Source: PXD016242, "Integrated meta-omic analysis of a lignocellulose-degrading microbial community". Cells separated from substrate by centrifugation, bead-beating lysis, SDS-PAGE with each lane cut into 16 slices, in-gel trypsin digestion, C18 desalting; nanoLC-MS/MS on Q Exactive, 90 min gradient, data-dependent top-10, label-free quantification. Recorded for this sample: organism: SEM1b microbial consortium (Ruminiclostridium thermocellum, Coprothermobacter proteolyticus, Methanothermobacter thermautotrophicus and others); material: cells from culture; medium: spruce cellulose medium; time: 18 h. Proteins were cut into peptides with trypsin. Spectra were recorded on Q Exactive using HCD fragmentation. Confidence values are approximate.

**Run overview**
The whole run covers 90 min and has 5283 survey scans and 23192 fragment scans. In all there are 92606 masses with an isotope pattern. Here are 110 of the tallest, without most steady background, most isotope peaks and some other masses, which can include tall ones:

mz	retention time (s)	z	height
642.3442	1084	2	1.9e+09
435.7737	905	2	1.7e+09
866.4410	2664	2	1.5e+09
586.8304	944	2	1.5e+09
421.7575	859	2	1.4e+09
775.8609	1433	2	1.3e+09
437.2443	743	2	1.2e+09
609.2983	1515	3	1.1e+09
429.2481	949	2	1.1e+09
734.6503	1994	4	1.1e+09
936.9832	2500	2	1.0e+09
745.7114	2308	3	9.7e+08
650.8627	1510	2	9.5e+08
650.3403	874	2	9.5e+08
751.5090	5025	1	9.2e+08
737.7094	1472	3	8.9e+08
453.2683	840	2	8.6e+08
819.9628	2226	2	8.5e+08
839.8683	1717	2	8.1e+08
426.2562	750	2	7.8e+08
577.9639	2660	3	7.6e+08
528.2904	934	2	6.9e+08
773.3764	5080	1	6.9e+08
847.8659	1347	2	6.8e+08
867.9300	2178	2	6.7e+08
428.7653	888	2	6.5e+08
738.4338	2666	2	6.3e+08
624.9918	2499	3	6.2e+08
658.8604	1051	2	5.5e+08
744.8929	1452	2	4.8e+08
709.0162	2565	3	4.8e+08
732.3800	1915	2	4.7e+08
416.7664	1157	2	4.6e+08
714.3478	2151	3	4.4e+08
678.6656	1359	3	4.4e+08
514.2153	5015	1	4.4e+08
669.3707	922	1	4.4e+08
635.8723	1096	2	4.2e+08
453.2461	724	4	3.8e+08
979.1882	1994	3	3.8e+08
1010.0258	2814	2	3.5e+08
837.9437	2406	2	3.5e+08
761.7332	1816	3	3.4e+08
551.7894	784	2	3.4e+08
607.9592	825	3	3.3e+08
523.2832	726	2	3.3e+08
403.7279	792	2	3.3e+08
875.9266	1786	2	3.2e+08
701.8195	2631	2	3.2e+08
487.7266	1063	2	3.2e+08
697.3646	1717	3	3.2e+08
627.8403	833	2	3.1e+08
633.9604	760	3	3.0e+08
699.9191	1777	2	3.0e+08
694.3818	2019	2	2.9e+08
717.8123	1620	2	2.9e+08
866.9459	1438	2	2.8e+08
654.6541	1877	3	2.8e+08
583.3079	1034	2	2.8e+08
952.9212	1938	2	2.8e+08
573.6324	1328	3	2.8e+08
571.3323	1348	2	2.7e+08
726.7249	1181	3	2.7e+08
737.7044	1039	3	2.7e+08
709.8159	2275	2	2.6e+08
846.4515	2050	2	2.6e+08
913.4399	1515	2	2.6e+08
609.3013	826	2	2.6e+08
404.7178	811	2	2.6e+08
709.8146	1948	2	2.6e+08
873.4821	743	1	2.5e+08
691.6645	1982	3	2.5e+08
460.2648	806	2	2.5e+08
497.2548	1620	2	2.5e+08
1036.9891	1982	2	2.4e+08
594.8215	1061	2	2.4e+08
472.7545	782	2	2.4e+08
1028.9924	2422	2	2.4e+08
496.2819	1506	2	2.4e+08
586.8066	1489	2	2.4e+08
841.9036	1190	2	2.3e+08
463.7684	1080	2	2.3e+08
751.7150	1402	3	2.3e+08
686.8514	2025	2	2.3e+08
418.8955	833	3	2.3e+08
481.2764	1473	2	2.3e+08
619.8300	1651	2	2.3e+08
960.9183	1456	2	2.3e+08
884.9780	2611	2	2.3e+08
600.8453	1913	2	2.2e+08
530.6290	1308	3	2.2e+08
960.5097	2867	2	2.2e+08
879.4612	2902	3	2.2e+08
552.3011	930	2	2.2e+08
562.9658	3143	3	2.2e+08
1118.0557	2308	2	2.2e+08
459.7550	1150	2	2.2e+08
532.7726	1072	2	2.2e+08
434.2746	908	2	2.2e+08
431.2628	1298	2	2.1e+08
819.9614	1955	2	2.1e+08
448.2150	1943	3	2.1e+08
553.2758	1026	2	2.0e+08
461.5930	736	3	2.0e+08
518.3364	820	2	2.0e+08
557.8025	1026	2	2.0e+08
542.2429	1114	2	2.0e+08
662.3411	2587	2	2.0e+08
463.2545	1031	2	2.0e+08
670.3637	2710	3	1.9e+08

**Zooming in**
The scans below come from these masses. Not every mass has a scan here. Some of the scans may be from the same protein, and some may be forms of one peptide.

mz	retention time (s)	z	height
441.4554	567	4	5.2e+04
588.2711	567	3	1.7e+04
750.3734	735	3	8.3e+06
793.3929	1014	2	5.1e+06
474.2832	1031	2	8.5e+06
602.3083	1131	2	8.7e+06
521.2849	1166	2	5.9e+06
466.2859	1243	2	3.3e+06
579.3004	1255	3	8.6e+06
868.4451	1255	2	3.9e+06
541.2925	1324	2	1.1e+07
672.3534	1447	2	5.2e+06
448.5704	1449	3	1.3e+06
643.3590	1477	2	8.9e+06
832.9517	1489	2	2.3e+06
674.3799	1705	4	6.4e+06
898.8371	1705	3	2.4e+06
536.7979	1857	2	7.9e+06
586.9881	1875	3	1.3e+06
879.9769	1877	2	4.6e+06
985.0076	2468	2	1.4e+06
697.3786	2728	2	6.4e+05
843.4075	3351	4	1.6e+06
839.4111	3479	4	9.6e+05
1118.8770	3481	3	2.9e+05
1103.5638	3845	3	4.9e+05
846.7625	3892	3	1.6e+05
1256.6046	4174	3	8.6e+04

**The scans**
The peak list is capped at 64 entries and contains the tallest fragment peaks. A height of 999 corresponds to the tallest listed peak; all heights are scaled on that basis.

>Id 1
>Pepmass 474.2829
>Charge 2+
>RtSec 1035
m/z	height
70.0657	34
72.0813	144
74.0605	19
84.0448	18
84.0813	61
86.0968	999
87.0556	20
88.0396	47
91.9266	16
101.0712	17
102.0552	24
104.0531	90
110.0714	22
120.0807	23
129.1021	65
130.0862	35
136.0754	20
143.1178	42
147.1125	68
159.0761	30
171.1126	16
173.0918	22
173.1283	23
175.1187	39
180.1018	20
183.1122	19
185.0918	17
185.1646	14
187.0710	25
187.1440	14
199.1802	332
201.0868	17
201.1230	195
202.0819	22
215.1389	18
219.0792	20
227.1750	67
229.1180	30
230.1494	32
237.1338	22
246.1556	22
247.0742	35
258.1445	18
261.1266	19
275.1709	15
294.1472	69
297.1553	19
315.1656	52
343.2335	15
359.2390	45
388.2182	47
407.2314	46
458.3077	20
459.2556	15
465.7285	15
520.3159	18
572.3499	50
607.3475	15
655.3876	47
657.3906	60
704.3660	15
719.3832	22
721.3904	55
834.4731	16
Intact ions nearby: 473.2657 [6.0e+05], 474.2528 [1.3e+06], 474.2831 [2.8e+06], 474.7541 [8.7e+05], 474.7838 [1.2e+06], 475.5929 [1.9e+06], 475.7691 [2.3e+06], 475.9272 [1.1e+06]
Best hit: LLNSIIM(+15.99)K (near certain, 99%)
Protein: Methylenetetrahydrofolate--tRNA-(uracil-5-)-methyltransferase TrmFO (trmFO, A3DCM0, Acetivibrio thermocellus)
Peak labels: y1 +K (147.1125) | y2 +M(+15.99) (294.1472) | y3 +I (407.2314) | y4 +I (520.3159) | y5 +S (607.3475) | y6 +N (721.3904) | y7 +L (834.4731) | b2 +LL (227.1750) | y1-H2O (129.1021) | y1-NH3 (130.0862) | y2-CH4SO (230.1494) | y3-CH4SO (343.2335) | y6-CH4SO (657.3906) | y6-NH3 (704.3660) | a2 (199.1802) | internal-SI-CO (173.1283) | internal-SI-H2O (183.1122) | internal-SI (201.1230) | internal-NS (202.0819) | internal-IM(+15.99) (261.1266) | internal-LNS-H2O (297.1553) | internal-LNS (315.1656) | immonium K-NH3 (84.0813) | immonium L/I (86.0968) | immonium N (87.0556) | immonium M (104.0531)
Probably co-isolated: DIM(+15.99)NVLAR [z=2] - y1 (175.1187) | b2 (229.1180) | y2 (246.1556) | y3 (359.2390) | y4 (458.3077) | y5 (572.3499) | y6 (719.3832)

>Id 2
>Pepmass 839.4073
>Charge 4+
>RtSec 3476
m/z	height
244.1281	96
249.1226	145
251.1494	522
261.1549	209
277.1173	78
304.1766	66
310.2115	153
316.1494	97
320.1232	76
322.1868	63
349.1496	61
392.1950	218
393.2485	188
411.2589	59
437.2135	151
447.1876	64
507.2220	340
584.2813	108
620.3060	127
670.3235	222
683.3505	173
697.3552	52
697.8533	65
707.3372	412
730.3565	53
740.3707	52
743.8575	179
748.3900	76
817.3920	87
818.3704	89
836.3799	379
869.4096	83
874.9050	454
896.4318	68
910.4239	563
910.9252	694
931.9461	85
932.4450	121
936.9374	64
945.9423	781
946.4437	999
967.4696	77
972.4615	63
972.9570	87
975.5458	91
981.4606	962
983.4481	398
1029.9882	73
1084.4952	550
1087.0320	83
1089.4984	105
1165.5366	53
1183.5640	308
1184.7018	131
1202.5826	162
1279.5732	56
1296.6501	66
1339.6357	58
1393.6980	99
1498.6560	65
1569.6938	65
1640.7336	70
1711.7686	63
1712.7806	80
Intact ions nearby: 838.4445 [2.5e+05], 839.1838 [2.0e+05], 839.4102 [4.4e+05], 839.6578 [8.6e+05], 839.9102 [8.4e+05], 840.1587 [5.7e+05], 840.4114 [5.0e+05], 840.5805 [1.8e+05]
Best hit: HLADFVGEGYLHFFDAAAPIVTFESIDMNK (near certain, 99%)
Protein: Methylenetetrahydrofolate--tRNA-(uracil-5-)-methyltransferase TrmFO (trmFO, A3DCM0, Acetivibrio thermocellus)
Peak labels: y2 +NK (261.1549) | y3 +M (392.1950) | y4 +D (507.2220) | y5 +I (620.3060) | y6 +S (707.3372) | y7 +E (836.3799) | y8 +F (983.4481) | y9 +T (1084.4952) | y10 +V (1183.5640) | y11 +I (1296.6501) | y12 +P (1393.6980) | y12 2+ (697.3552) | b2 +HL (251.1494) | b3 +A (322.1868) | b4 +D (437.2135) | b5 +F (584.2813) | b6 +V (683.3505) | b7 +G (740.3707) | b8 +E (869.4096) | b10 +GY (1089.4984) | b11 +L (1202.5826) | b12 +H (1339.6357) | b12 2+ (670.3235) | b13 2+ +F (743.8575) | b14 2+ +F (817.3920) | b15 2+ +D (874.9050) | b16 2+ +A (910.4239) | b17 2+ +A (945.9423) | b18 2+ +A (981.4606) | b19 2+ +P (1029.9882) | y2-NH3 (244.1281) | y7-H2O (818.3704) | b3-H2O (304.1766) | b17-H2O 2+ (936.9374) | b18-H2O 2+ (972.4615) | internal-TF (249.1226) | internal-FE (277.1173) | internal-PIV (310.2115) | internal-SID (316.1494) | internal-PIVT (411.2589) | internal-SIDM (447.1876) | y12 2+ iso1 (697.8533) | b16 2+ iso1 (910.9252) | b17 2+ iso1 (946.4437) | b18-H2O 2+ iso1 (972.9570)

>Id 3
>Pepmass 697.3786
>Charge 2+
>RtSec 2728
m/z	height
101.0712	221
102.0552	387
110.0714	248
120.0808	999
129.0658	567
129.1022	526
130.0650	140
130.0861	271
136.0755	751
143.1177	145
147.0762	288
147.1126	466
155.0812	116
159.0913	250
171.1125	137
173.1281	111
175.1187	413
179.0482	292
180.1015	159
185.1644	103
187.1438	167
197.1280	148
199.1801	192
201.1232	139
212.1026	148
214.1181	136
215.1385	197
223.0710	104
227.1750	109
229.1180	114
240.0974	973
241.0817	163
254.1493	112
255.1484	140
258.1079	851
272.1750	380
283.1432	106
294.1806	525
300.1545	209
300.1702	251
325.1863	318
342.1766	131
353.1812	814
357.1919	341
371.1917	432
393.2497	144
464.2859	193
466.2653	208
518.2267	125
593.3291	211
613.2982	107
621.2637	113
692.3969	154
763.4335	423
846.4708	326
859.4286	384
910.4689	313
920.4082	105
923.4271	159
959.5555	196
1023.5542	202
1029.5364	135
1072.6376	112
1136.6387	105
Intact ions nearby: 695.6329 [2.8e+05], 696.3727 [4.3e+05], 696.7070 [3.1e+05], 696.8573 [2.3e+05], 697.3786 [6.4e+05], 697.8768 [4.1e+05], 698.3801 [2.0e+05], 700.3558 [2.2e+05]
Best hit: EQLLM(+15.99)AVEAVFK (very likely, 90%)
Protein: Pyruvate, phosphate dikinase (ppdK, F4LSZ5, Tepidanaerobacter acetatoxydans)
Peak labels: y1 +K (147.1126) | y2 +F (294.1806) | y3 +V (393.2497) | y4 +A (464.2859) | y5 +E (593.3291) | y6 +V (692.3969) | y7 +A (763.4335) | y8 +M(+15.99) (910.4689) | y9 +L (1023.5542) | y10 +L (1136.6387) | b2 +EQ (258.1079) | b3 +L (371.1917) | y1-H2O (129.1022) | y1-NH3 (130.0861) | y8-CH4SO (846.4708) | y9-CH4SO (959.5555) | y10-CH4SO (1072.6376) | b2-H2O (240.0974) | b2-NH3 (241.0817) | b3-H2O (353.1812) | b4-H2O (466.2653) | b5-H2O (613.2982) | a1 (102.0552) | internal-AV-CO (143.1177) | internal-AV (171.1125) | internal-LL-CO (199.1801) | internal-VE-CO (201.1232) | internal-LL (227.1750) | internal-VE (229.1180) | internal-AVE (300.1545) | immonium Q (101.0712) | immonium F (120.0808)

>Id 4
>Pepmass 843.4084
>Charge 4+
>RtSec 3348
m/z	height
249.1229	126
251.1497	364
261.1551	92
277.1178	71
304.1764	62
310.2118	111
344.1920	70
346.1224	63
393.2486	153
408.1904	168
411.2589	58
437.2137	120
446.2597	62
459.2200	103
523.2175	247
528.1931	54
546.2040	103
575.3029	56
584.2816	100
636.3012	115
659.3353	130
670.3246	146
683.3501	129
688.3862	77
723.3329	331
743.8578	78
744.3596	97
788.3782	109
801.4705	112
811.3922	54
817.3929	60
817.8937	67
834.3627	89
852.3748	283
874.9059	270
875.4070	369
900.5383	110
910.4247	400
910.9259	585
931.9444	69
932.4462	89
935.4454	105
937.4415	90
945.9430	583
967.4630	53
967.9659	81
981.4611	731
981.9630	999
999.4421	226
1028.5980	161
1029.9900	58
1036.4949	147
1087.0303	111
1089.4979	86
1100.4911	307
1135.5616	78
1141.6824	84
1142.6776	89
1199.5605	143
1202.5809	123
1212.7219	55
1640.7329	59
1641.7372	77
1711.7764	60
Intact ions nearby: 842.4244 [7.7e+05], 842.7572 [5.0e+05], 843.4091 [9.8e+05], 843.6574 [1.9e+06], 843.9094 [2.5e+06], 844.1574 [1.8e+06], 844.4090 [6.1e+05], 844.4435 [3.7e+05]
Relative to scan 2, this peptide measures about 16.00 Da heavier. Shared peaks include scan 2's b13 2+, b14 2+, b15 2+, b16 2+, b17 2+, b18 2+, b19 2+ and y2. Moved by the same mass: scan 2's y3 to 408.1904, y4 to 523.2175, y5 to 636.3012, y6 to 723.3329, y7 to 852.3748.
Best hit: HLADFVGEGYLHFFDAAAPIVTFESIDM(+15.99)NK (near certain, 99%)
Protein: Methylenetetrahydrofolate--tRNA-(uracil-5-)-methyltransferase TrmFO (trmFO, A3DCM0, Acetivibrio thermocellus)
Peak labels: y2 +NK (261.1551) | y3 +M(+15.99) (408.1904) | y4 +D (523.2175) | y5 +I (636.3012) | y6 +S (723.3329) | y7 +E (852.3748) | y8 +F (999.4421) | y9 +T (1100.4911) | y10 +V (1199.5605) | b2 +HL (251.1497) | b4 +AD (437.2137) | b5 +F (584.2816) | b6 +V (683.3501) | b10 (1089.4979) | b11 +L (1202.5809) | b12 2+ +H (670.3246) | b13 2+ +F (743.8578) | b14 2+ +F (817.3929) | b15 2+ +D (874.9059) | b16 2+ +A (910.4247) | b17 2+ +A (945.9430) | b18 2+ +A (981.4611) | b19 2+ +P (1029.9900) | y3-CH4SO (344.1920) | y4-CH4SO (459.2200) | y6-CH4SO (659.3353) | y7-CH4SO (788.3782) | y7-H2O (834.3627) | y8-CH4SO (935.4454) | y9-CH4SO (1036.4949) | y10-CH4SO (1135.5616) | b3-H2O (304.1764) | internal-TF (249.1229) | internal-FE (277.1178) | internal-PIV (310.2118) | internal-PIVT (411.2589) | b13 2+ iso1 (744.3596) | b14 2+ iso1 (817.8937) | b15 2+ iso1 (875.4070) | b16 2+ iso1 (910.9259) | b18 2+ iso1 (981.9630)

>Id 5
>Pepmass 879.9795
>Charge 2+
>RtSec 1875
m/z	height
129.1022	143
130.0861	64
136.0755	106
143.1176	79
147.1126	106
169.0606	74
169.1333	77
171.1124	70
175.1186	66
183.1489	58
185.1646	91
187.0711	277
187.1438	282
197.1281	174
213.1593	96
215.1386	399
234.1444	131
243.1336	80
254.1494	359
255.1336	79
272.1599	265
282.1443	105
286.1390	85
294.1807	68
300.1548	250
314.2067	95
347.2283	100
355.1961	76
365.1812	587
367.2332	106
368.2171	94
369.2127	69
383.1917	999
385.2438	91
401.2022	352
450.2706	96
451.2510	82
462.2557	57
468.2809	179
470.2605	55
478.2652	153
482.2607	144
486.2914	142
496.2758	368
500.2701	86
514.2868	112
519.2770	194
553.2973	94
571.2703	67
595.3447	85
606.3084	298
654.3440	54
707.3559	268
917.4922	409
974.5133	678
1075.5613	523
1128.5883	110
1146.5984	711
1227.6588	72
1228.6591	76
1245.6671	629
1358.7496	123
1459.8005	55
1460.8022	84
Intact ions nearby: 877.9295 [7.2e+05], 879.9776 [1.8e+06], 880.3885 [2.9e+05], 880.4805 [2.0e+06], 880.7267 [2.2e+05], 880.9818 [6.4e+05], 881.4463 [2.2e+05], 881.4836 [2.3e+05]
Best hit: EGITIVATGPLTSGDLSK (near certain, 99%)
Protein: Methylenetetrahydrofolate--tRNA-(uracil-5-)-methyltransferase TrmFO (trmFO, A3DCM0, Acetivibrio thermocellus)
Peak labels: y1 +K (147.1126) | y2 +S (234.1444) | y3 +L (347.2283) | y4 +D (462.2557) | y5 +G (519.2770) | y6 +S (606.3084) | y7 +T (707.3559) | y9 +PL (917.4922) | y10 +G (974.5133) | y11 +T (1075.5613) | y12 +A (1146.5984) | y13 +V (1245.6671) | y14 +I (1358.7496) | y15 +T (1459.8005) | b2 +EG (187.0711) | b3 +I (300.1548) | b4 +T (401.2022) | b5 +I (514.2868) | y1-H2O (129.1022) | y1-NH3 (130.0861) | y12-H2O (1128.5883) | y13-H2O (1227.6588) | b2-H2O (169.0606) | b3-H2O (282.1443) | b4-H2O (383.1917) | b5-H2O (496.2758) | b6-H2O (595.3447) | a3 (272.1599) | a5 (486.2914) | internal-GI-CO (143.1176) | internal-GI (171.1124) | internal-IV-CO (185.1646) | internal-IT-CO (187.1438) | internal-IT-H2O (197.1281) | internal-IV (213.1593) | internal-IT (215.1386) | internal-GDL (286.1390) | internal-TIV (314.2067) | internal-TGPL (369.2127) | internal-GITI (385.2438) | internal-PLTSGD (571.2703) | y13-H2O iso1 (1228.6591) | y15 iso1 (1460.8022)

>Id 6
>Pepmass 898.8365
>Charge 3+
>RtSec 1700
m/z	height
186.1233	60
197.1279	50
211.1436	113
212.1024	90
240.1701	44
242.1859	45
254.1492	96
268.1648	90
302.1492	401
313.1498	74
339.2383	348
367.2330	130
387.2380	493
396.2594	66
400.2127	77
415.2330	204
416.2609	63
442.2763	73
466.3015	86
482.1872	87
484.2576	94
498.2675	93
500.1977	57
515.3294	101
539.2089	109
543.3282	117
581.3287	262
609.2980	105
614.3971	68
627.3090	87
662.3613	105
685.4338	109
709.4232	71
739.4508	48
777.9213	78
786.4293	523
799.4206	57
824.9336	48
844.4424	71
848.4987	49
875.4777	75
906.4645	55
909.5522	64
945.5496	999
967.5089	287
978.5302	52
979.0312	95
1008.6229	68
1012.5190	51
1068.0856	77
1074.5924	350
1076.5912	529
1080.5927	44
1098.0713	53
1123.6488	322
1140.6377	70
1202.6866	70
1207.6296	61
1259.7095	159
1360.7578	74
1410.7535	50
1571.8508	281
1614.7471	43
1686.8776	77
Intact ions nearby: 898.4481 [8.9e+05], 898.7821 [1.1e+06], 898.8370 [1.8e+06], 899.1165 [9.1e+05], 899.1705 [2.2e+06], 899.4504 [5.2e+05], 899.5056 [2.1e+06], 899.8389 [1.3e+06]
Best hit: FGPLKPVGLVDPNTGKEPYAVVQLR (near certain, 99%)
Protein: Methylenetetrahydrofolate--tRNA-(uracil-5-)-methyltransferase TrmFO (trmFO, A3DCM0, Acetivibrio thermocellus)
Peak labels: y3 +QLR (416.2609) | y4 +V (515.3294) | y5 +V (614.3971) | y6 +A (685.4338) | y7 +Y (848.4987) | y8 +P (945.5496) | y9 +E (1074.5924) | y10 +K (1202.6866) | y11 +G (1259.7095) | y12 +T (1360.7578) | y14 +PN (1571.8508) | y14 2+ (786.4293) | y15 +D (1686.8776) | y18 2+ +GLV (978.5302) | y20 2+ +PV (1076.5912) | y21 2+ +K (1140.6377) | b3 +FGP (302.1492) | b4 +L (415.2330) | b5 +K (543.3282) | b7 +PV (739.4508) | b9 +GL (909.5522) | b10 +V (1008.6229) | b11 +D (1123.6488) | b17 2+ (875.4777) | y14-NH3 2+ (777.9213) | y20-NH3 2+ (1068.0856) | a4 (387.2380) | internal-GK (186.1233) | internal-PV (197.1279) | internal-PL (211.1436) | internal-PN (212.1024) | internal-LK (242.1859) | internal-PVG (254.1492) | internal-GPL (268.1648) | internal-PNT (313.1498) | internal-PLK (339.2383) | internal-PVGL (367.2330) | internal-GPLK (396.2594) | internal-PVGLV (466.3015) | internal-PNTGK (498.2675) | internal-PVGLVD (581.3287) | internal-PNTGKE (627.3090) | y18 2+ iso1 (979.0312)

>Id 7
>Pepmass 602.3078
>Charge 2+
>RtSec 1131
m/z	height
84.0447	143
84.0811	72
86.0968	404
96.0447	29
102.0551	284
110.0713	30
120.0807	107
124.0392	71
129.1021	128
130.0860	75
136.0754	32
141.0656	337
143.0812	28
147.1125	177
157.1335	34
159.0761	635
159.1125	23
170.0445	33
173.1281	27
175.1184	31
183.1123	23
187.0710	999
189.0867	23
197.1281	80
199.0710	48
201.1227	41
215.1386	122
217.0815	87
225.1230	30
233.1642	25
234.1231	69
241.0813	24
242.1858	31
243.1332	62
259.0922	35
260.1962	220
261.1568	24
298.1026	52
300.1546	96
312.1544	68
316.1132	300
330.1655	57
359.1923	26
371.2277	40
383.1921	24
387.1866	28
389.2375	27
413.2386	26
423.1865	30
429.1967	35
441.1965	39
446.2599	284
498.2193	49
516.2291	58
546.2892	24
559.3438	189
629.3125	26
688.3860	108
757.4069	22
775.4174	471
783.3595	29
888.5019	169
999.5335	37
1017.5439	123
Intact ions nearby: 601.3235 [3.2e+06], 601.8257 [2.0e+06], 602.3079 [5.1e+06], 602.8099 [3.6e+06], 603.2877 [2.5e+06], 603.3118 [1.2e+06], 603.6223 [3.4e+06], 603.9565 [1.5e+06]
Best hit: GEELSEIGELK (near certain, 99%)
Protein: Dihydroorotase (pyrC, A3DE07, Acetivibrio thermocellus)
Peak labels: y1 +K (147.1125) | y2 +L (260.1962) | y3 +E (389.2375) | y4 +G (446.2599) | y5 +I (559.3438) | y6 +E (688.3860) | y7 +S (775.4174) | y8 +L (888.5019) | y9 +E (1017.5439) | b2 +GE (187.0710) | b3 +E (316.1132) | b4 +L (429.1967) | b5 +S (516.2291) | y1-H2O (129.1021) | y1-NH3 (130.0860) | y2-H2O (242.1858) | y3-H2O (371.2277) | y7-H2O (757.4069) | y9-H2O (999.5335) | b3-H2O (298.1026) | b5-H2O (498.2193) | a2 (159.0761) | internal-LS-CO (173.1281) | internal-LS-H2O (183.1123) | internal-SE-CO (189.0867) | internal-SE-H2O (199.0710) | internal-LS (201.1227) | internal-EL-CO (215.1386) | internal-SE (217.0815) | internal-EL-H2O (225.1230) | internal-EE-H2O (241.0813) | internal-EL (243.1332) | internal-EE (259.0922) | internal-EIG (300.1546) | internal-ELS-H2O (312.1544) | internal-ELS (330.1655) | internal-SEIG (387.1866) | internal-IGEL (413.2386) | immonium E-H2O (84.0447) | immonium K-NH3 (84.0811) | immonium L/I (86.0968) | immonium E (102.0551)

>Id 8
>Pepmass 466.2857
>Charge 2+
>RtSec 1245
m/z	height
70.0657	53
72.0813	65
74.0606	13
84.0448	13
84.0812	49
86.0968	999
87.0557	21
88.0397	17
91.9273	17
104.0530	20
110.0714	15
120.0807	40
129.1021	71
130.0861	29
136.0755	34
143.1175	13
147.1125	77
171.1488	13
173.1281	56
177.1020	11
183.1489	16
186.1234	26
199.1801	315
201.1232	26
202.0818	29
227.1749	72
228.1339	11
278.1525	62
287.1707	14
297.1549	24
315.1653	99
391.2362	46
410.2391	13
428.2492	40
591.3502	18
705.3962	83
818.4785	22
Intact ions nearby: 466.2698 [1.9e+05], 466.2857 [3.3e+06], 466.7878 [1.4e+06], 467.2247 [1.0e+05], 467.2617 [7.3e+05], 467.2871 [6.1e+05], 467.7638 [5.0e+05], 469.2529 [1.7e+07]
Compared with scan 1, the neutral mass is about 15.99 Da lighter. Shared peaks include scan 1's b2 and y1. Moved by the same mass: scan 1's y2 to 278.1525, y3 to 391.2362, y5 to 591.3502, y6 to 705.3962, y7 to 818.4785.
Best hit: LLNSIIMK (near certain, 99%)
Protein: Methylenetetrahydrofolate--tRNA-(uracil-5-)-methyltransferase TrmFO (trmFO, A3DCM0, Acetivibrio thermocellus)
Peak labels: y1 +K (147.1125) | y2 +M (278.1525) | y3 +I (391.2362) | y5 +SI (591.3502) | y6 +N (705.3962) | y7 +L (818.4785) | b2 +LL (227.1749) | b4 +NS (428.2492) | y1-H2O (129.1021) | y1-NH3 (130.0861) | y5-H2O 2+ (287.1707) | b4-H2O (410.2391) | a2 (199.1801) | internal-SI-CO (173.1281) | internal-SI (201.1232) | internal-NS (202.0818) | internal-LN (228.1339) | internal-LNS-H2O (297.1549) | internal-LNS (315.1653) | immonium K-NH3 (84.0812) | immonium L/I (86.0968) | immonium N (87.0557) | immonium M (104.0530)

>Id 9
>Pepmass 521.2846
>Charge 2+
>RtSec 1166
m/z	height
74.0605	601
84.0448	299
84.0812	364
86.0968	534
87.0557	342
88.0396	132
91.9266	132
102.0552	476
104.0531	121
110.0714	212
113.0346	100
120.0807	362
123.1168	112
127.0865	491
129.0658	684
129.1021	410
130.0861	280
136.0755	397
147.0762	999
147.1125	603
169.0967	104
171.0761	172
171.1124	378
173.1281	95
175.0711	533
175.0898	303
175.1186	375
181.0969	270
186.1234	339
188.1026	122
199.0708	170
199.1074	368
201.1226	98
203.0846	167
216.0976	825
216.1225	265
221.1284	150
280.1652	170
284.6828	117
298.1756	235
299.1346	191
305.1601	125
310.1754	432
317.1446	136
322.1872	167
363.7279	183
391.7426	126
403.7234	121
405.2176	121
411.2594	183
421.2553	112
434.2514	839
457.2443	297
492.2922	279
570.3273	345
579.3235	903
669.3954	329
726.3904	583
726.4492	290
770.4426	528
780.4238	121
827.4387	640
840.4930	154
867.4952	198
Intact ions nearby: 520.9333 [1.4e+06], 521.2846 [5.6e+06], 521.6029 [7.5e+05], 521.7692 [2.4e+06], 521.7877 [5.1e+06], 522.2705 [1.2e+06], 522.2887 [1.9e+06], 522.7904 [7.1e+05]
Best hit: SSPTVLFYK (near certain, 99%)
Protein: Thioredoxin reductase (Cthe_1946, A3DGT5, Acetivibrio thermocellus)
Peak labels: y1 +K (147.1125) | y2 +Y (310.1754) | y3 +F (457.2443) | y4 +L (570.3273) | y5 +V (669.3954) | y6 +T (770.4426) | y7 +P (867.4952) | y7 2+ (434.2514) | b2 +SS (175.0711) | y1-H2O (129.1021) | y1-NH3 (130.0861) | a2 (147.0762) | internal-PTV-H2O (280.1652) | internal-PTV (298.1756) | internal-PTVL (411.2594) | immonium T (74.0605) | immonium K-NH3 (84.0812) | immonium L/I (86.0968) | immonium F (120.0807) | immonium Y (136.0755)
Probably co-isolated: TNTFSAVFR [z=2] - y1 (175.1186) | b2 (216.0976) | b3 (317.1446) | y2 (322.1872) | y3 (421.2553) | y4 (492.2922) | y5 (579.3235) | y6 (726.3904) | y7 (827.4387)

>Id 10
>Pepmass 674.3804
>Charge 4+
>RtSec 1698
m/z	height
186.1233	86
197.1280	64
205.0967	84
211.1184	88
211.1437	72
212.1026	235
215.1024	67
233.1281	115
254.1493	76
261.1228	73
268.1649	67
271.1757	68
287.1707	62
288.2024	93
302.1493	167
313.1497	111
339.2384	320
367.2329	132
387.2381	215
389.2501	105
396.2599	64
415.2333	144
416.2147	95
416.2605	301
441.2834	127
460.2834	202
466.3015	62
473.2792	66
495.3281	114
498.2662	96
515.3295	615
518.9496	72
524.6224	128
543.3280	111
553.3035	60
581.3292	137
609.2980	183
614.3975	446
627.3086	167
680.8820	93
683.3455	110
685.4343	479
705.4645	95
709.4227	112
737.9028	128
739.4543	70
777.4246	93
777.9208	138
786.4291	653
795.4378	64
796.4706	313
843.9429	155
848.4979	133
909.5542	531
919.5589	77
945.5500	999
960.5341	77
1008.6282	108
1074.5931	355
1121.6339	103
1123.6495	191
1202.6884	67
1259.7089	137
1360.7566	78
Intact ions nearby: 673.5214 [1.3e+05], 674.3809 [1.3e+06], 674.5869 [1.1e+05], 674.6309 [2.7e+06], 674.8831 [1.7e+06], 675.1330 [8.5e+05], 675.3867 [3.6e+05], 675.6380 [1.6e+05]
Same neutral mass as scan 6, at another charge and at about the same time. The peaks in common include scan 6's y6, y7, y8, y9, y10, y11, y12 and y14 2+.
Best hit: FGPLKPVGLVDPNTGKEPYAVVQLR (near certain, 99%)
Protein: Methylenetetrahydrofolate--tRNA-(uracil-5-)-methyltransferase TrmFO (trmFO, A3DCM0, Acetivibrio thermocellus)
Peak labels: y2 +LR (288.2024) | y3 +Q (416.2605) | y4 +V (515.3295) | y5 +V (614.3975) | y6 +A (685.4343) | y7 +Y (848.4979) | y8 +P (945.5500) | y8 2+ (473.2792) | y9 +E (1074.5931) | y10 +K (1202.6884) | y11 +G (1259.7089) | y12 +T (1360.7566) | y12 2+ (680.8820) | y13 2+ +N (737.9028) | y14 2+ +P (786.4291) | y14 3+ (524.6224) | y15 2+ +D (843.9429) | b2 +FG (205.0967) | b3 +P (302.1493) | b4 +L (415.2333) | b5 +K (543.3280) | b7 +PV (739.4543) | b8 +G (796.4706) | b9 +L (909.5542) | b10 +V (1008.6282) | b11 +D (1123.6495) | y2-NH3 (271.1757) | y14-H2O 2+ (777.4246) | y14-NH3 2+ (777.9208) | a4 (387.2381) | internal-GK (186.1233) | internal-PV (197.1280) | internal-PL (211.1437) | internal-PN (212.1026) | internal-VD (215.1024) | internal-PY-CO (233.1281) | internal-PVG (254.1493) | internal-PY (261.1228) | internal-GPL (268.1649) | internal-TGK (287.1707) | internal-PNT (313.1497) | internal-PLK (339.2384) | internal-PVGL (367.2329) | internal-GPLK (396.2599) | internal-TGKE (416.2147) | internal-PVGLV (466.3015) | internal-PNTGK (498.2662) | internal-PVGLVD (581.3292) | internal-PNTGKE (627.3086)

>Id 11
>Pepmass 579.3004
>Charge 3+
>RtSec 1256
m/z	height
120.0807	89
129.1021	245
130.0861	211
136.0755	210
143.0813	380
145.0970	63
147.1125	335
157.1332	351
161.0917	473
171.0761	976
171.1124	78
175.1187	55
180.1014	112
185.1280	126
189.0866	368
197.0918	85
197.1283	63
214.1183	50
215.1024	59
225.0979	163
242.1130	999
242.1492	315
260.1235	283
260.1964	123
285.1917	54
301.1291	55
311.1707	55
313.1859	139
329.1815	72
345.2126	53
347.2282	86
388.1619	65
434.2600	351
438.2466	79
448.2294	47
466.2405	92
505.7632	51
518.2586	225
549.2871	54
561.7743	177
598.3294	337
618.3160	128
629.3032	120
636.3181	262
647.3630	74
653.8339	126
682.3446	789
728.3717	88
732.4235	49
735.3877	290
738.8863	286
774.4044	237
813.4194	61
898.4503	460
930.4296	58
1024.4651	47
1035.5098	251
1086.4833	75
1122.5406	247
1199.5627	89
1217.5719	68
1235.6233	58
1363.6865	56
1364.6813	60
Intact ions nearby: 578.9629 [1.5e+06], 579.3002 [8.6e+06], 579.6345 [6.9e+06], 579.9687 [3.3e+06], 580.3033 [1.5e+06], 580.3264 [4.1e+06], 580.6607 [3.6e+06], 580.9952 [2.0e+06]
Best hit: STAIGALSHYVSDSSIK (near certain, 99%)
Protein: Methylenetetrahydrofolate--tRNA-(uracil-5-)-methyltransferase TrmFO (trmFO, A3DCM0, Acetivibrio thermocellus)
Peak labels: y1 +K (147.1125) | y2 +I (260.1964) | y3 +S (347.2282) | y4 +S (434.2600) | y5 +D (549.2871) | y6 +S (636.3181) | y7 +V (735.3877) | y8 +Y (898.4503) | y9 +H (1035.5098) | y9 2+ (518.2586) | y10 +S (1122.5406) | y10 2+ (561.7743) | y11 +L (1235.6233) | y11 2+ (618.3160) | y12 2+ +A (653.8339) | y13 +G (1363.6865) | y13 2+ (682.3446) | y14 2+ +I (738.8863) | y15 2+ +A (774.4044) | b2 +ST (189.0866) | b3 +A (260.1235) | y1-H2O (129.1021) | y1-NH3 (130.0861) | b2-H2O (171.0761) | b3-H2O (242.1130) | a2 (161.0917) | internal-AI-CO (157.1332) | internal-IG (171.1124) | internal-AI (185.1280) | internal-SH (225.0979) | internal-AIG (242.1492) | internal-HY (301.1291) | internal-AIGA (313.1859) | internal-GALS (329.1815) | internal-SHY (388.1619) | immonium Y (136.0755) | y13 iso1 (1364.6813)

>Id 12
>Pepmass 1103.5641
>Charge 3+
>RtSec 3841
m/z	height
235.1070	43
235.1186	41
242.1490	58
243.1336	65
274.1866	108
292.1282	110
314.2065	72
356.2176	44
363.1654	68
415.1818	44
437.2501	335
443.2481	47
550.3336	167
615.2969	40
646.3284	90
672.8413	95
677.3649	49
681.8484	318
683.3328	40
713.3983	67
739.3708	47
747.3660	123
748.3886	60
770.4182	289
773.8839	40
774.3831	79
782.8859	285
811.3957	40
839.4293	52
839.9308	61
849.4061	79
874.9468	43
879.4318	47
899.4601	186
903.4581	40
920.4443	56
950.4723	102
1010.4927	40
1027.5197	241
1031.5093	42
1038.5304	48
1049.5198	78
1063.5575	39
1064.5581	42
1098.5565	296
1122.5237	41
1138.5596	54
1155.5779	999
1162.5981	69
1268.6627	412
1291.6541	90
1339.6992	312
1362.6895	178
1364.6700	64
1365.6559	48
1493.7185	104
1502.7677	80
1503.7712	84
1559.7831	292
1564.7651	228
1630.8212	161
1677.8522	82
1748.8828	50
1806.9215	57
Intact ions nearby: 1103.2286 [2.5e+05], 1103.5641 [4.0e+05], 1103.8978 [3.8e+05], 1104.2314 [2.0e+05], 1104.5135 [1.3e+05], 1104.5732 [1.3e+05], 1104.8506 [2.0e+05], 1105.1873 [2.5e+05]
Best hit: none found

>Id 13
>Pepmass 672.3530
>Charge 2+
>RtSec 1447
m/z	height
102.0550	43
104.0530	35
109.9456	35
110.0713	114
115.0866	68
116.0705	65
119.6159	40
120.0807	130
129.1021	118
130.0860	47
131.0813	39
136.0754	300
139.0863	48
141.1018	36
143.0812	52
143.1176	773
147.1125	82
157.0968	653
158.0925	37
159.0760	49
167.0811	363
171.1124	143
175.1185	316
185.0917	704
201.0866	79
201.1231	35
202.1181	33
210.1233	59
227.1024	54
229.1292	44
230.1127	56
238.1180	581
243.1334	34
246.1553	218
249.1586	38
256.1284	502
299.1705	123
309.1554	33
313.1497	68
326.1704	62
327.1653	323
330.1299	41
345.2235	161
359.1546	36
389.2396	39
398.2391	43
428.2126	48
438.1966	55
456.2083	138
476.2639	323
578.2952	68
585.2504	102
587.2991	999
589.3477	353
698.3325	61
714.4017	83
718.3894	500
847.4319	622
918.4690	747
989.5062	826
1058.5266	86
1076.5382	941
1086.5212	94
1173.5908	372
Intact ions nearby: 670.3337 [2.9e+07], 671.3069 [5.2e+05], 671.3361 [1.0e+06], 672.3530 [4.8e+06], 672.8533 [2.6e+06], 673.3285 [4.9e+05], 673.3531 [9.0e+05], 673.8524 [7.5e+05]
Best hit: GIPSAAEEIMVAR (near certain, 99%)
Protein: Dihydroorotase (pyrC, A3DE07, Acetivibrio thermocellus)
Peak labels: y1 +R (175.1185) | y2 +A (246.1553) | y3 +V (345.2235) | y4 +M (476.2639) | y5 +I (589.3477) | y6 +E (718.3894) | y7 +E (847.4319) | y8 +A (918.4690) | y9 +A (989.5062) | y10 +S (1076.5382) | y11 +P (1173.5908) | y11 2+ (587.2991) | b2 +GI (171.1124) | y1-NH3 (158.0925) | y2-NH3 (229.1292) | y10-H2O (1058.5266) | y11-H2O 2+ (578.2952) | a2 (143.1176) | internal-AA-CO (115.0866) | internal-SA-CO (131.0813) | internal-AA (143.0812) | internal-PS-CO (157.0968) | internal-SA (159.0760) | internal-PS-H2O (167.0811) | internal-PS (185.0917) | internal-AE (201.0866) | internal-SAA (230.1127) | internal-PSA-H2O (238.1180) | internal-EI (243.1334) | internal-PSA (256.1284) | internal-PSAA (327.1653) | internal-AEE (330.1299) | internal-SAAE (359.1546) | internal-PSAAE (456.2083) | internal-PSAAEE (585.2504) | immonium E (102.0550) | immonium M (104.0530)

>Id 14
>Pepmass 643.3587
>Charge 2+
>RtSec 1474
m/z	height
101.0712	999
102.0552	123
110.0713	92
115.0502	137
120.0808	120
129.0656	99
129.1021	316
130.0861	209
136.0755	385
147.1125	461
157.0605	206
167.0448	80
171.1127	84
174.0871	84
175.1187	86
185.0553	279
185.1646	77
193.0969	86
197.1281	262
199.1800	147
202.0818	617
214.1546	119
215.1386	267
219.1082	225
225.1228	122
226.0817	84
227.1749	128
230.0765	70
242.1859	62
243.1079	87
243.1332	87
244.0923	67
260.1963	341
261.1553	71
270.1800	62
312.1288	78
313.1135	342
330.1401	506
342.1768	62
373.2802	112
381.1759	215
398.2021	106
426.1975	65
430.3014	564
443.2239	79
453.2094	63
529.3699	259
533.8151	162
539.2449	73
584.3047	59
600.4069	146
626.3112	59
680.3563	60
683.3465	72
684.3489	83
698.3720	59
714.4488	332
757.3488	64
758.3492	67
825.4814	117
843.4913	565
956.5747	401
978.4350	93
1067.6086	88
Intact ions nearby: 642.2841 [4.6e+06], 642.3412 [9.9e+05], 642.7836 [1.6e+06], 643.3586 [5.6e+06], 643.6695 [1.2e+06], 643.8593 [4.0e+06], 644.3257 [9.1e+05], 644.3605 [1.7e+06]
Best hit: SNQLENAVGLLK (near certain, 99%)
Protein: Methylenetetrahydrofolate--tRNA-(uracil-5-)-methyltransferase TrmFO (trmFO, A3DCM0, Acetivibrio thermocellus)
Peak labels: y1 +K (147.1125) | y2 +L (260.1963) | y3 +L (373.2802) | y4 +G (430.3014) | y5 +V (529.3699) | y6 +A (600.4069) | y7 +N (714.4488) | y8 +E (843.4913) | y9 +L (956.5747) | b2 +SN (202.0818) | b3 +Q (330.1401) | b4 +L (443.2239) | b7 +ENA (757.3488) | y1-H2O (129.1021) | y1-NH3 (130.0861) | y2-H2O (242.1859) | y8-H2O (825.4814) | y10-NH3 (1067.6086) | y10-H2O 2+ (533.8151) | b2-NH3 (185.0553) | b3-H2O (312.1288) | b3-NH3 (313.1135) | b4-NH3 (426.1975) | a2 (174.0871) | internal-AV (171.1127) | internal-LL-CO (199.1800) | internal-LE-CO (215.1386) | internal-LE-H2O (225.1228) | internal-EN-H2O (226.0817) | internal-LL (227.1749) | internal-NQ (243.1079) | internal-LE (243.1332) | internal-EN (244.0923) | internal-VGL (270.1800) | internal-NAVG (342.1768) | immonium Q (101.0712) | immonium E (102.0552)

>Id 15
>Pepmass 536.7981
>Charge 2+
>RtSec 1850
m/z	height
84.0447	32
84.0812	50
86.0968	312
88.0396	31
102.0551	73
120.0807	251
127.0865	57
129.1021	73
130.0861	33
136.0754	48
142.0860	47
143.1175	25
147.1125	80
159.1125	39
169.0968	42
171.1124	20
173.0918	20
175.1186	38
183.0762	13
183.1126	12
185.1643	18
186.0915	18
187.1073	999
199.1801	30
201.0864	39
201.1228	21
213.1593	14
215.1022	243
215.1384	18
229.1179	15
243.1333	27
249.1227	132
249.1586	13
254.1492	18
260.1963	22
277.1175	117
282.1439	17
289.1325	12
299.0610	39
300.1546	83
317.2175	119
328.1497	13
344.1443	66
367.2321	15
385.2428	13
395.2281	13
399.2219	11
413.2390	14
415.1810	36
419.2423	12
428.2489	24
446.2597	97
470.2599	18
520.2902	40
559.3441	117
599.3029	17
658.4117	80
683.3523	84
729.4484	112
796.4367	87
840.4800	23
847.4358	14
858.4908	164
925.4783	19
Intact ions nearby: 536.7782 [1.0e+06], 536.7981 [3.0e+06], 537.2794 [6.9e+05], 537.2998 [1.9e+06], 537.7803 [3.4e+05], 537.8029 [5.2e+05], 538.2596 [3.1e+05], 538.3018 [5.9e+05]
Best hit: DVEAVIEGLK (near certain, 99%)
Protein: Dihydroorotase (pyrC, A3DE07, Acetivibrio thermocellus)
Peak labels: y1 +K (147.1125) | y2 +L (260.1963) | y3 +G (317.2175) | y4 +E (446.2597) | y5 +I (559.3441) | y6 +V (658.4117) | y7 +A (729.4484) | y8 +E (858.4908) | b2 +DV (215.1022) | b3 +E (344.1443) | b4 +A (415.1810) | y1-H2O (129.1021) | y1-NH3 (130.0861) | y4-H2O (428.2489) | y8-H2O (840.4800) | a1 (88.0396) | a2 (187.1073) | internal-AV-CO (143.1175) | internal-AV (171.1124) | internal-EA-CO (173.0918) | internal-EA-H2O (183.0762) | internal-VI-CO (185.1643) | internal-EA (201.0864) | internal-VE-CO (201.1228) | internal-VI (213.1593) | internal-IE-CO (215.1384) | internal-VE (229.1179) | internal-IE (243.1333) | internal-VEA-H2O (282.1439) | internal-VEA (300.1546) | internal-VEAV (399.2219) | internal-EAVI (413.2390) | immonium E-H2O (84.0447) | immonium K-NH3 (84.0812) | immonium L/I (86.0968) | immonium E (102.0551)

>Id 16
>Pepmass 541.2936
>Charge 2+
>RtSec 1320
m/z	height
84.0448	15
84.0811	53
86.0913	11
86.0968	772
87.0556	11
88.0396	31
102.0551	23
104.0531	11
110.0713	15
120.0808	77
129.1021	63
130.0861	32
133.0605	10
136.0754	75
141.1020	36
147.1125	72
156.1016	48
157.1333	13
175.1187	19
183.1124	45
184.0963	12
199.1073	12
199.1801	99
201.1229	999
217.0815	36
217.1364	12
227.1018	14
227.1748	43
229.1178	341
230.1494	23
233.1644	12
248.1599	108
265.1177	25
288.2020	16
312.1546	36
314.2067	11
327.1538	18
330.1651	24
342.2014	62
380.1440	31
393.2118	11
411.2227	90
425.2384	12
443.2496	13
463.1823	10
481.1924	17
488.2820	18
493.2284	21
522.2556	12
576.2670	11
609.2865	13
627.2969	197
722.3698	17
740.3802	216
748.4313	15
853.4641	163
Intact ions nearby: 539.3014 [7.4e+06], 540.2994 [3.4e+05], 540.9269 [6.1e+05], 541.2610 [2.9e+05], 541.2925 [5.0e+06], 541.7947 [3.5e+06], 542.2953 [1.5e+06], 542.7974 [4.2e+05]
Best hit: DIILSEYTK (very likely, 95%)
Protein: Dihydroorotase (pyrC, A3DE07, Acetivibrio thermocellus)
Peak labels: y1 +K (147.1125) | y2 +T (248.1599) | y3 +Y (411.2227) | y5 +SE (627.2969) | y6 +L (740.3802) | y7 +I (853.4641) | b2 +DI (229.1178) | b3 +I (342.2014) | y1-H2O (129.1021) | y1-NH3 (130.0861) | y2-H2O (230.1494) | y3-H2O (393.2118) | y4-H2O (522.2556) | y5-H2O (609.2865) | y6-H2O (722.3698) | a1 (88.0396) | a2 (201.1229) | a3 (314.2067) | internal-II-CO (199.1801) | internal-SE (217.0815) | internal-II (227.1748) | internal-YT (265.1177) | internal-LSE-H2O (312.1546) | internal-LSE (330.1651) | internal-SEY (380.1440) | internal-ILSE (443.2496) | internal-SEYT (481.1924) | internal-LSEY (493.2284) | immonium E-H2O (84.0448) | immonium K-NH3 (84.0811) | immonium L/I (86.0968) | immonium E (102.0551) | immonium Y (136.0754)

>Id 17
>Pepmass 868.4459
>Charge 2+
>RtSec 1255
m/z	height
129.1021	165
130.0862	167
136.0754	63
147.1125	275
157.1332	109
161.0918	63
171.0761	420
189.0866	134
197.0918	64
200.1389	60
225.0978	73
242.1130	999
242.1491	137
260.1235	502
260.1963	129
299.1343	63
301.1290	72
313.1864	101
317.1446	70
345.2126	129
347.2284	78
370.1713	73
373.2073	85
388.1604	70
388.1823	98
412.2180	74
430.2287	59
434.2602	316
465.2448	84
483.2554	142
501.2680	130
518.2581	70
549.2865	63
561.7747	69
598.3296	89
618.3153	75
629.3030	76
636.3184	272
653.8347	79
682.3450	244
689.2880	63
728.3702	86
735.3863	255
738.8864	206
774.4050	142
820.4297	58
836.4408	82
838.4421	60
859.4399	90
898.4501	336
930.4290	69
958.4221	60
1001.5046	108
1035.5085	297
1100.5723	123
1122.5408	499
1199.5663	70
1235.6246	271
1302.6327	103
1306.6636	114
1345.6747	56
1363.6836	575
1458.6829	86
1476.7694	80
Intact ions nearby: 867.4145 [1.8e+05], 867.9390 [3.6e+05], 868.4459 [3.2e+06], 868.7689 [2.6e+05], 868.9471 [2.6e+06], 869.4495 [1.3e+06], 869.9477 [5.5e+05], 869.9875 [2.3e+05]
Same neutral mass as scan 11, at another charge and at about the same time. Shared peaks include that scan's y10 2+, y11, y11 2+, y12 2+, y13, y13 2+, y14 2+ and y15 2+.
Best hit: STAIGALSHYVSDSSIK (near certain, 99%)
Protein: Methylenetetrahydrofolate--tRNA-(uracil-5-)-methyltransferase TrmFO (trmFO, A3DCM0, Acetivibrio thermocellus)
Peak labels: y1 +K (147.1125) | y2 +I (260.1963) | y3 +S (347.2284) | y4 +S (434.2602) | y5 +D (549.2865) | y6 +S (636.3184) | y7 +V (735.3863) | y8 +Y (898.4501) | y9 +H (1035.5085) | y9 2+ (518.2581) | y10 +S (1122.5408) | y10 2+ (561.7747) | y11 +L (1235.6246) | y11 2+ (618.3153) | y12 +A (1306.6636) | y12 2+ (653.8347) | y13 +G (1363.6836) | y13 2+ (682.3450) | y14 +I (1476.7694) | y14 2+ (738.8864) | y15 2+ +A (774.4050) | b2 +ST (189.0866) | b3 +A (260.1235) | b4 +I (373.2073) | b5 +G (430.2287) | b6 +A (501.2680) | b9 +LSH (838.4421) | b10 +Y (1001.5046) | b11 +V (1100.5723) | b13 +SD (1302.6327) | y1-H2O (129.1021) | y1-NH3 (130.0862) | y13-H2O (1345.6747) | b2-H2O (171.0761) | b3-H2O (242.1130) | b5-H2O (412.2180) | b6-H2O (483.2554) | b9-H2O (820.4297) | b15-H2O (1458.6829) | a2 (161.0918) | a4 (345.2126) | prec-H2O 2+ (859.4399) | internal-SH (225.0978) | internal-AIG (242.1491) | internal-HY (301.1290) | internal-AIGA (313.1864) | internal-SHY (388.1604) | immonium Y (136.0754)

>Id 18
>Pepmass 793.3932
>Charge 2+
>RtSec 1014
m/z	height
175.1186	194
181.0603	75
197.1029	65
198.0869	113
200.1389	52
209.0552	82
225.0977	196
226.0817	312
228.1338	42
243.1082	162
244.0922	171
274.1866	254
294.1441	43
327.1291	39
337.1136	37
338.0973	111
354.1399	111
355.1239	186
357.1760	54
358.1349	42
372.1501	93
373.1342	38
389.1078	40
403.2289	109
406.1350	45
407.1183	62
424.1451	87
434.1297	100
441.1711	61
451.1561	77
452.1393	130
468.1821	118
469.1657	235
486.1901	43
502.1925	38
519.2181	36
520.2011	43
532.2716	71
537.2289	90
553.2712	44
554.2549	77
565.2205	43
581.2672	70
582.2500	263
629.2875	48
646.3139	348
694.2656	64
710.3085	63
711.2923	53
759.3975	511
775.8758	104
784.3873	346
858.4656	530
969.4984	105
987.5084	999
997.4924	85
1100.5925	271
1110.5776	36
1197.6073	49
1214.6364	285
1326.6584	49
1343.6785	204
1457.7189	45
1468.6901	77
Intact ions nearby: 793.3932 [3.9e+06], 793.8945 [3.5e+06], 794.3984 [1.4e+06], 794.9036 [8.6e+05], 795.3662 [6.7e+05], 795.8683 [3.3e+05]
Best hit: QNENIEVINEEVR (near certain, 99%)
Protein: Methylenetetrahydrofolate--tRNA-(uracil-5-)-methyltransferase TrmFO (trmFO, A3DCM0, Acetivibrio thermocellus)
Peak labels: y1 +R (175.1186) | y2 +V (274.1866) | y3 +E (403.2289) | y4 +E (532.2716) | y5 +N (646.3139) | y6 +I (759.3975) | y7 +V (858.4656) | y8 +E (987.5084) | y9 +I (1100.5925) | y10 +N (1214.6364) | y11 +E (1343.6785) | y12 +N (1457.7189) | b2 +QN (243.1082) | b3 +E (372.1501) | b4 +N (486.1901) | y5-NH3 (629.2875) | y8-H2O (969.4984) | y10-NH3 (1197.6073) | y11-NH3 (1326.6584) | b2-H2O (225.0977) | b2-NH3 (226.0817) | b3-H2O (354.1399) | b3-NH3 (355.1239) | b4-H2O (468.1821) | b4-NH3 (469.1657) | b5-H2O (581.2672) | b5-NH3 (582.2500) | b6-H2O (710.3085) | b6-NH3 (711.2923) | prec-H2O 2+ (784.3873) | internal-NI-CO (200.1389) | internal-NI (228.1338) | internal-NE (244.0922) | internal-ENI (357.1760) | internal-NEN (358.1349) | internal-NEE (373.1342)

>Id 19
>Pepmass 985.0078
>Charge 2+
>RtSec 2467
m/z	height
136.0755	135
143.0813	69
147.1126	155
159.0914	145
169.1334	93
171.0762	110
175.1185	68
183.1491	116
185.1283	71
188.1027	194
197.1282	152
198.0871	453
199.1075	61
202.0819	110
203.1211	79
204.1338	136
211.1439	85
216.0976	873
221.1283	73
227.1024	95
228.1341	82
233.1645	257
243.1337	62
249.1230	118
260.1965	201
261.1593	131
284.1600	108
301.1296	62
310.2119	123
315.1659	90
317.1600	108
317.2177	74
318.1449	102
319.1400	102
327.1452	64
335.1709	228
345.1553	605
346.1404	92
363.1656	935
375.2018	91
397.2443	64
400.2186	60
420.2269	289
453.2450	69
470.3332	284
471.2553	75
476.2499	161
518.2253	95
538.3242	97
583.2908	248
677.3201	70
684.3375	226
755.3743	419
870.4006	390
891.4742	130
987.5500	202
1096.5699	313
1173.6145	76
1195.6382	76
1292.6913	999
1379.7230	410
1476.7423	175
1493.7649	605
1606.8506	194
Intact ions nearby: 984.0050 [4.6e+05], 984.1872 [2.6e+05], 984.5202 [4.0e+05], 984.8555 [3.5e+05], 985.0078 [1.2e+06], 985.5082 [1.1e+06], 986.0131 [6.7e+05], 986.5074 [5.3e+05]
Best hit: NTFINSPVLLDATYC(+57.02)LK (near certain, 99%)
Protein: Methylenetetrahydrofolate--tRNA-(uracil-5-)-methyltransferase TrmFO (trmFO, A3DCM0, Acetivibrio thermocellus)
Peak labels: y1 +K (147.1126) | y2 +L (260.1965) | y3 +C(+57.02) (420.2269) | y4 +Y (583.2908) | y5 +T (684.3375) | y6 +A (755.3743) | y7 +D (870.4006) | y9 +LL (1096.5699) | y10 +V (1195.6382) | y11 +P (1292.6913) | y12 +S (1379.7230) | y13 +N (1493.7649) | y14 +I (1606.8506) | b2 +NT (216.0976) | b3 +F (363.1656) | b4 +I (476.2499) | b6 +NS (677.3201) | y13-NH3 (1476.7423) | b2-H2O (198.0871) | b3-H2O (345.1553) | b3-NH3 (346.1404) | a2 (188.1027) | a3 (335.1709) | internal-PV-CO (169.1334) | internal-PV (197.1282) | internal-NS (202.0819) | internal-TF-CO (221.1283) | internal-IN (228.1341) | internal-FI-CO (233.1645) | internal-TF (249.1230) | internal-FI (261.1593) | internal-SPV (284.1600) | internal-PVL (310.2119) | internal-INS (315.1659) | internal-FIN (375.2018) | internal-SPVL (397.2443) | internal-PVLLD (538.3242) | immonium Y (136.0755)

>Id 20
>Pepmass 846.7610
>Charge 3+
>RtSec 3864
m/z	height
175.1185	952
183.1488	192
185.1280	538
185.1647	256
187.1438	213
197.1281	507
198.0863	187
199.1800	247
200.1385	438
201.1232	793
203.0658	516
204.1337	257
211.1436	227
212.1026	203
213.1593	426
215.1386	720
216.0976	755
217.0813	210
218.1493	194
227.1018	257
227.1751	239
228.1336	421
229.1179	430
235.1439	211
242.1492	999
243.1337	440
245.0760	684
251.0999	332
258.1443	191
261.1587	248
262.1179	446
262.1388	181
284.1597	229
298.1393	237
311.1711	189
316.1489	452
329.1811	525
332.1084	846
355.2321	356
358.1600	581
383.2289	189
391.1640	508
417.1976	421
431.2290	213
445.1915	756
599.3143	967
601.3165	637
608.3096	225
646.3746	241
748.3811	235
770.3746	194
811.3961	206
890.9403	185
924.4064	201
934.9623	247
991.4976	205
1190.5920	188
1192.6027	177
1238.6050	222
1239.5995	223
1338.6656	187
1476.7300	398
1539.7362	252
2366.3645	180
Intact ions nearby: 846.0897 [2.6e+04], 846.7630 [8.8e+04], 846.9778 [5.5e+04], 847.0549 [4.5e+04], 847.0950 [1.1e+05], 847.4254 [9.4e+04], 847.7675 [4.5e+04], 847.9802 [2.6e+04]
Best hit: ISEDILSQIFQALDDLEKEM(+15.99)GK (very likely, 90%)
Protein: Pyruvate, phosphate dikinase (ppdK, F4LSZ5, Tepidanaerobacter acetatoxydans)
Peak labels: y2 +GK (204.1337) | y5 +KEM(+15.99) (608.3096) | y13 (1539.7362) | y13 2+ (770.3746) | y15 2+ +QI (890.9403) | b2 +IS (201.1232) | b4 +ED (445.1915) | a4 (417.1976)

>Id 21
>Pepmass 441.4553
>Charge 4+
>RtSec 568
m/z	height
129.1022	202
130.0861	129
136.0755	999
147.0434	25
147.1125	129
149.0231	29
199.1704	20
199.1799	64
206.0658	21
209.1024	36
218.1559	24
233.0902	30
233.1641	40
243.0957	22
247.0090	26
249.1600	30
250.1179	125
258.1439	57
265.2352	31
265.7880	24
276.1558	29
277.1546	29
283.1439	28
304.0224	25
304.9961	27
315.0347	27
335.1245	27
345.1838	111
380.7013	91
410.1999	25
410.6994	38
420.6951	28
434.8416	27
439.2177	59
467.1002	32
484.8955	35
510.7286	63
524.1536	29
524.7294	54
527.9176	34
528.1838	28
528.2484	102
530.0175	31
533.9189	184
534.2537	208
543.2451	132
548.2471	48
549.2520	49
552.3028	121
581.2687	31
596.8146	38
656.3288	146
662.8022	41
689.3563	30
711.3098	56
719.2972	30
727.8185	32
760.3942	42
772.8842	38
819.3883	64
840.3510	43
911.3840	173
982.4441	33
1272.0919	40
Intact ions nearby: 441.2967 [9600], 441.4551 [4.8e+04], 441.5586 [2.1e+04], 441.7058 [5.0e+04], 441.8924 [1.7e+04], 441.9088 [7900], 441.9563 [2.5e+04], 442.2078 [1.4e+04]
Best hit: YFRDEYEAHIYEK (near certain, 99%)
Protein: NADH-quinone oxidoreductase subunit F 2 (nuoF2, L7VN90, Thermoclostridium stercorarium)
Peak labels: y1 +K (147.1125) | y2 +E (276.1558) | y3 +Y (439.2177) | y4 +I (552.3028) | y5 +H (689.3563) | y5 2+ (345.1838) | y6 +A (760.3942) | y6 2+ (380.7013) | y11 3+ (484.8955) | y12 3+ +F (533.9189) | b5 (711.3098) | b10 2+ (662.8022) | y1-H2O (129.1022) | y1-NH3 (130.0861) | y2-H2O (258.1439) | a2 (283.1439) | internal-AH (209.1024) | internal-IY-CO (249.1600) | internal-IY (277.1546) | internal-FRDE (548.2471) | immonium Y (136.0755) | y12 3+ iso1 (534.2537)

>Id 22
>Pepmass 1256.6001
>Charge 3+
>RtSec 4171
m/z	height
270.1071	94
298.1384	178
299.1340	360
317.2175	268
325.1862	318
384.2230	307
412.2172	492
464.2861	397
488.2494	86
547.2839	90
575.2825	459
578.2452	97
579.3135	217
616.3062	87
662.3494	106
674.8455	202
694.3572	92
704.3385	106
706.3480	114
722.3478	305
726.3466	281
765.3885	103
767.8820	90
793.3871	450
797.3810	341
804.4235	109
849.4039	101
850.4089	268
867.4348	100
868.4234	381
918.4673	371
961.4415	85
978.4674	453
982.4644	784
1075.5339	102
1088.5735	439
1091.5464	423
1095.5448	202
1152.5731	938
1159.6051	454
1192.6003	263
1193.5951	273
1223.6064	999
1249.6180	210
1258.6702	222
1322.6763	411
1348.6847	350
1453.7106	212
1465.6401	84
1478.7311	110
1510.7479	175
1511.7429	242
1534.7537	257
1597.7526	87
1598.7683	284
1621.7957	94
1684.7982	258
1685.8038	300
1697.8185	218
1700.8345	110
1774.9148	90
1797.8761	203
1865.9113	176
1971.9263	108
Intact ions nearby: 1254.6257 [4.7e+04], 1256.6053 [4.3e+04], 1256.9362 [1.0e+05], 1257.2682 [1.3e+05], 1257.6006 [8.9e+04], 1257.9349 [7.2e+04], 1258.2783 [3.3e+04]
Best hit: SPNIYFAGQITGVEGYVESASSGMVAGINAAM(+15.99)DFLGK (near certain, 99%)
Protein: Methylenetetrahydrofolate--tRNA-(uracil-5-)-methyltransferase TrmFO (trmFO, A3DCM0, Acetivibrio thermocellus)
Peak labels: y3 +LGK (317.2175) | y4 +F (464.2861) | y5 +D (579.3135) | y6 +M(+15.99) (726.3466) | y7 +A (797.3810) | y8 +A (868.4234) | y9 +N (982.4644) | y10 +I (1095.5448) | y11 +G (1152.5731) | y12 +A (1223.6064) | y13 +V (1322.6763) | y14 +M (1453.7106) | y15 +G (1510.7479) | y16 +S (1597.7526) | y17 +S (1684.7982) | y20 +ESA (1971.9263) | b3 +SPN (299.1340) | b4 +I (412.2172) | b5 +Y (575.2825) | b6 +F (722.3478) | b7 +A (793.3871) | b8 +G (850.4089) | b9 +Q (978.4674) | b10 +I (1091.5464) | b11 +T (1192.6003) | b12 +G (1249.6180) | b13 +V (1348.6847) | b15 +EG (1534.7537) | b16 +Y (1697.8185) | y6-CH4SO (662.3494) | y8-CH4SO (804.4235) | y9-CH4SO (918.4673) | y11-CH4SO (1088.5735) | y12-CH4SO (1159.6051) | y13-CH4SO (1258.6702) | b6-H2O (704.3385) | b9-NH3 (961.4415) | a4 (384.2230) | a5 (547.2839) | a6 (694.3572) | a7 (765.3885) | internal-PNI (325.1862) | internal-PNIY (488.2494) | b11 iso1 (1193.5951) | y15 iso1 (1511.7429) | y17 iso1 (1685.8038)

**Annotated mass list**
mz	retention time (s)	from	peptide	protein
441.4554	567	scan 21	YFRDEYEAHIYEK	nuoF2
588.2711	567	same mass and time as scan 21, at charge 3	YFRDEYEAHIYEK	nuoF2
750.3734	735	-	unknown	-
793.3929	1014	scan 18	QNENIEVINEEVR	trmFO
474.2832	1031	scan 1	LLNSIIM(+15.99)K	trmFO
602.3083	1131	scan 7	GEELSEIGELK	pyrC
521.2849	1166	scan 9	SSPTVLFYK	Thioredoxin reductase (A3DGT5)
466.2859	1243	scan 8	LLNSIIMK	trmFO
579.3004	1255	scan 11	STAIGALSHYVSDSSIK	trmFO
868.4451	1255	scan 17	STAIGALSHYVSDSSIK	trmFO
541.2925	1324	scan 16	DIILSEYTK	pyrC
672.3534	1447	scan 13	GIPSAAEEIMVAR	pyrC
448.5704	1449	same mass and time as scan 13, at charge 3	GIPSAAEEIMVAR	pyrC
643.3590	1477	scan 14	SNQLENAVGLLK	trmFO
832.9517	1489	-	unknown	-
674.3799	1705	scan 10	FGPLKPVGLVDPNTGKEPYAVVQLR	trmFO
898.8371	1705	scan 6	FGPLKPVGLVDPNTGKEPYAVVQLR	trmFO
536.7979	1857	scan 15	DVEAVIEGLK	pyrC
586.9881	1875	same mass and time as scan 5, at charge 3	EGITIVATGPLTSGDLSK	trmFO
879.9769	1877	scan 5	EGITIVATGPLTSGDLSK	trmFO
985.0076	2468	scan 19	NTFINSPVLLDATYC(+57.02)LK	trmFO
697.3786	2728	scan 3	EQLLM(+15.99)AVEAVFK	ppdK
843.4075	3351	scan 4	HLADFVGEGYLHFFDAAAPIVTFESIDM(+15.99)NK	trmFO
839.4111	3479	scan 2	HLADFVGEGYLHFFDAAAPIVTFESIDMNK	trmFO
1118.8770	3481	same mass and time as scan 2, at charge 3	HLADFVGEGYLHFFDAAAPIVTFESIDMNK	trmFO
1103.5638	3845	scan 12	unknown	-
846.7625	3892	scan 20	ISEDILSQIFQALDDLEKEM(+15.99)GK	ppdK
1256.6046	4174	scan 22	SPNIYFAGQITGVEGYVESASSGMVAGINAAM(+15.99)DFLGK	trmFO

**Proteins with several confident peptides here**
- Scans 1, 2, 4, 5, 6, 8, 10, 11, 14, 17, 18, 19 and 22: 9 peptides of Methylenetetrahydrofolate--tRNA-(uracil-5-)-methyltransferase TrmFO (trmFO, A3DCM0, Acetivibrio thermocellus). These scans cover residues 58-69, 74-81, 111-123, 128-175, 242-266, 313-329, 331-367 and 375-391 of its 436 residues.
- Scans 3 and 20: 2 peptides of Pyruvate, phosphate dikinase (ppdK, F4LSZ5, Tepidanaerobacter acetatoxydans). These scans cover residues 58-79 and 202-213 of its 879 residues.
- Scans 7, 13, 15 and 16: 4 peptides of Dihydroorotase (pyrC, A3DE07, Acetivibrio thermocellus). These scans cover residues 130-140, 202-223 and 284-293 of its 426 residues.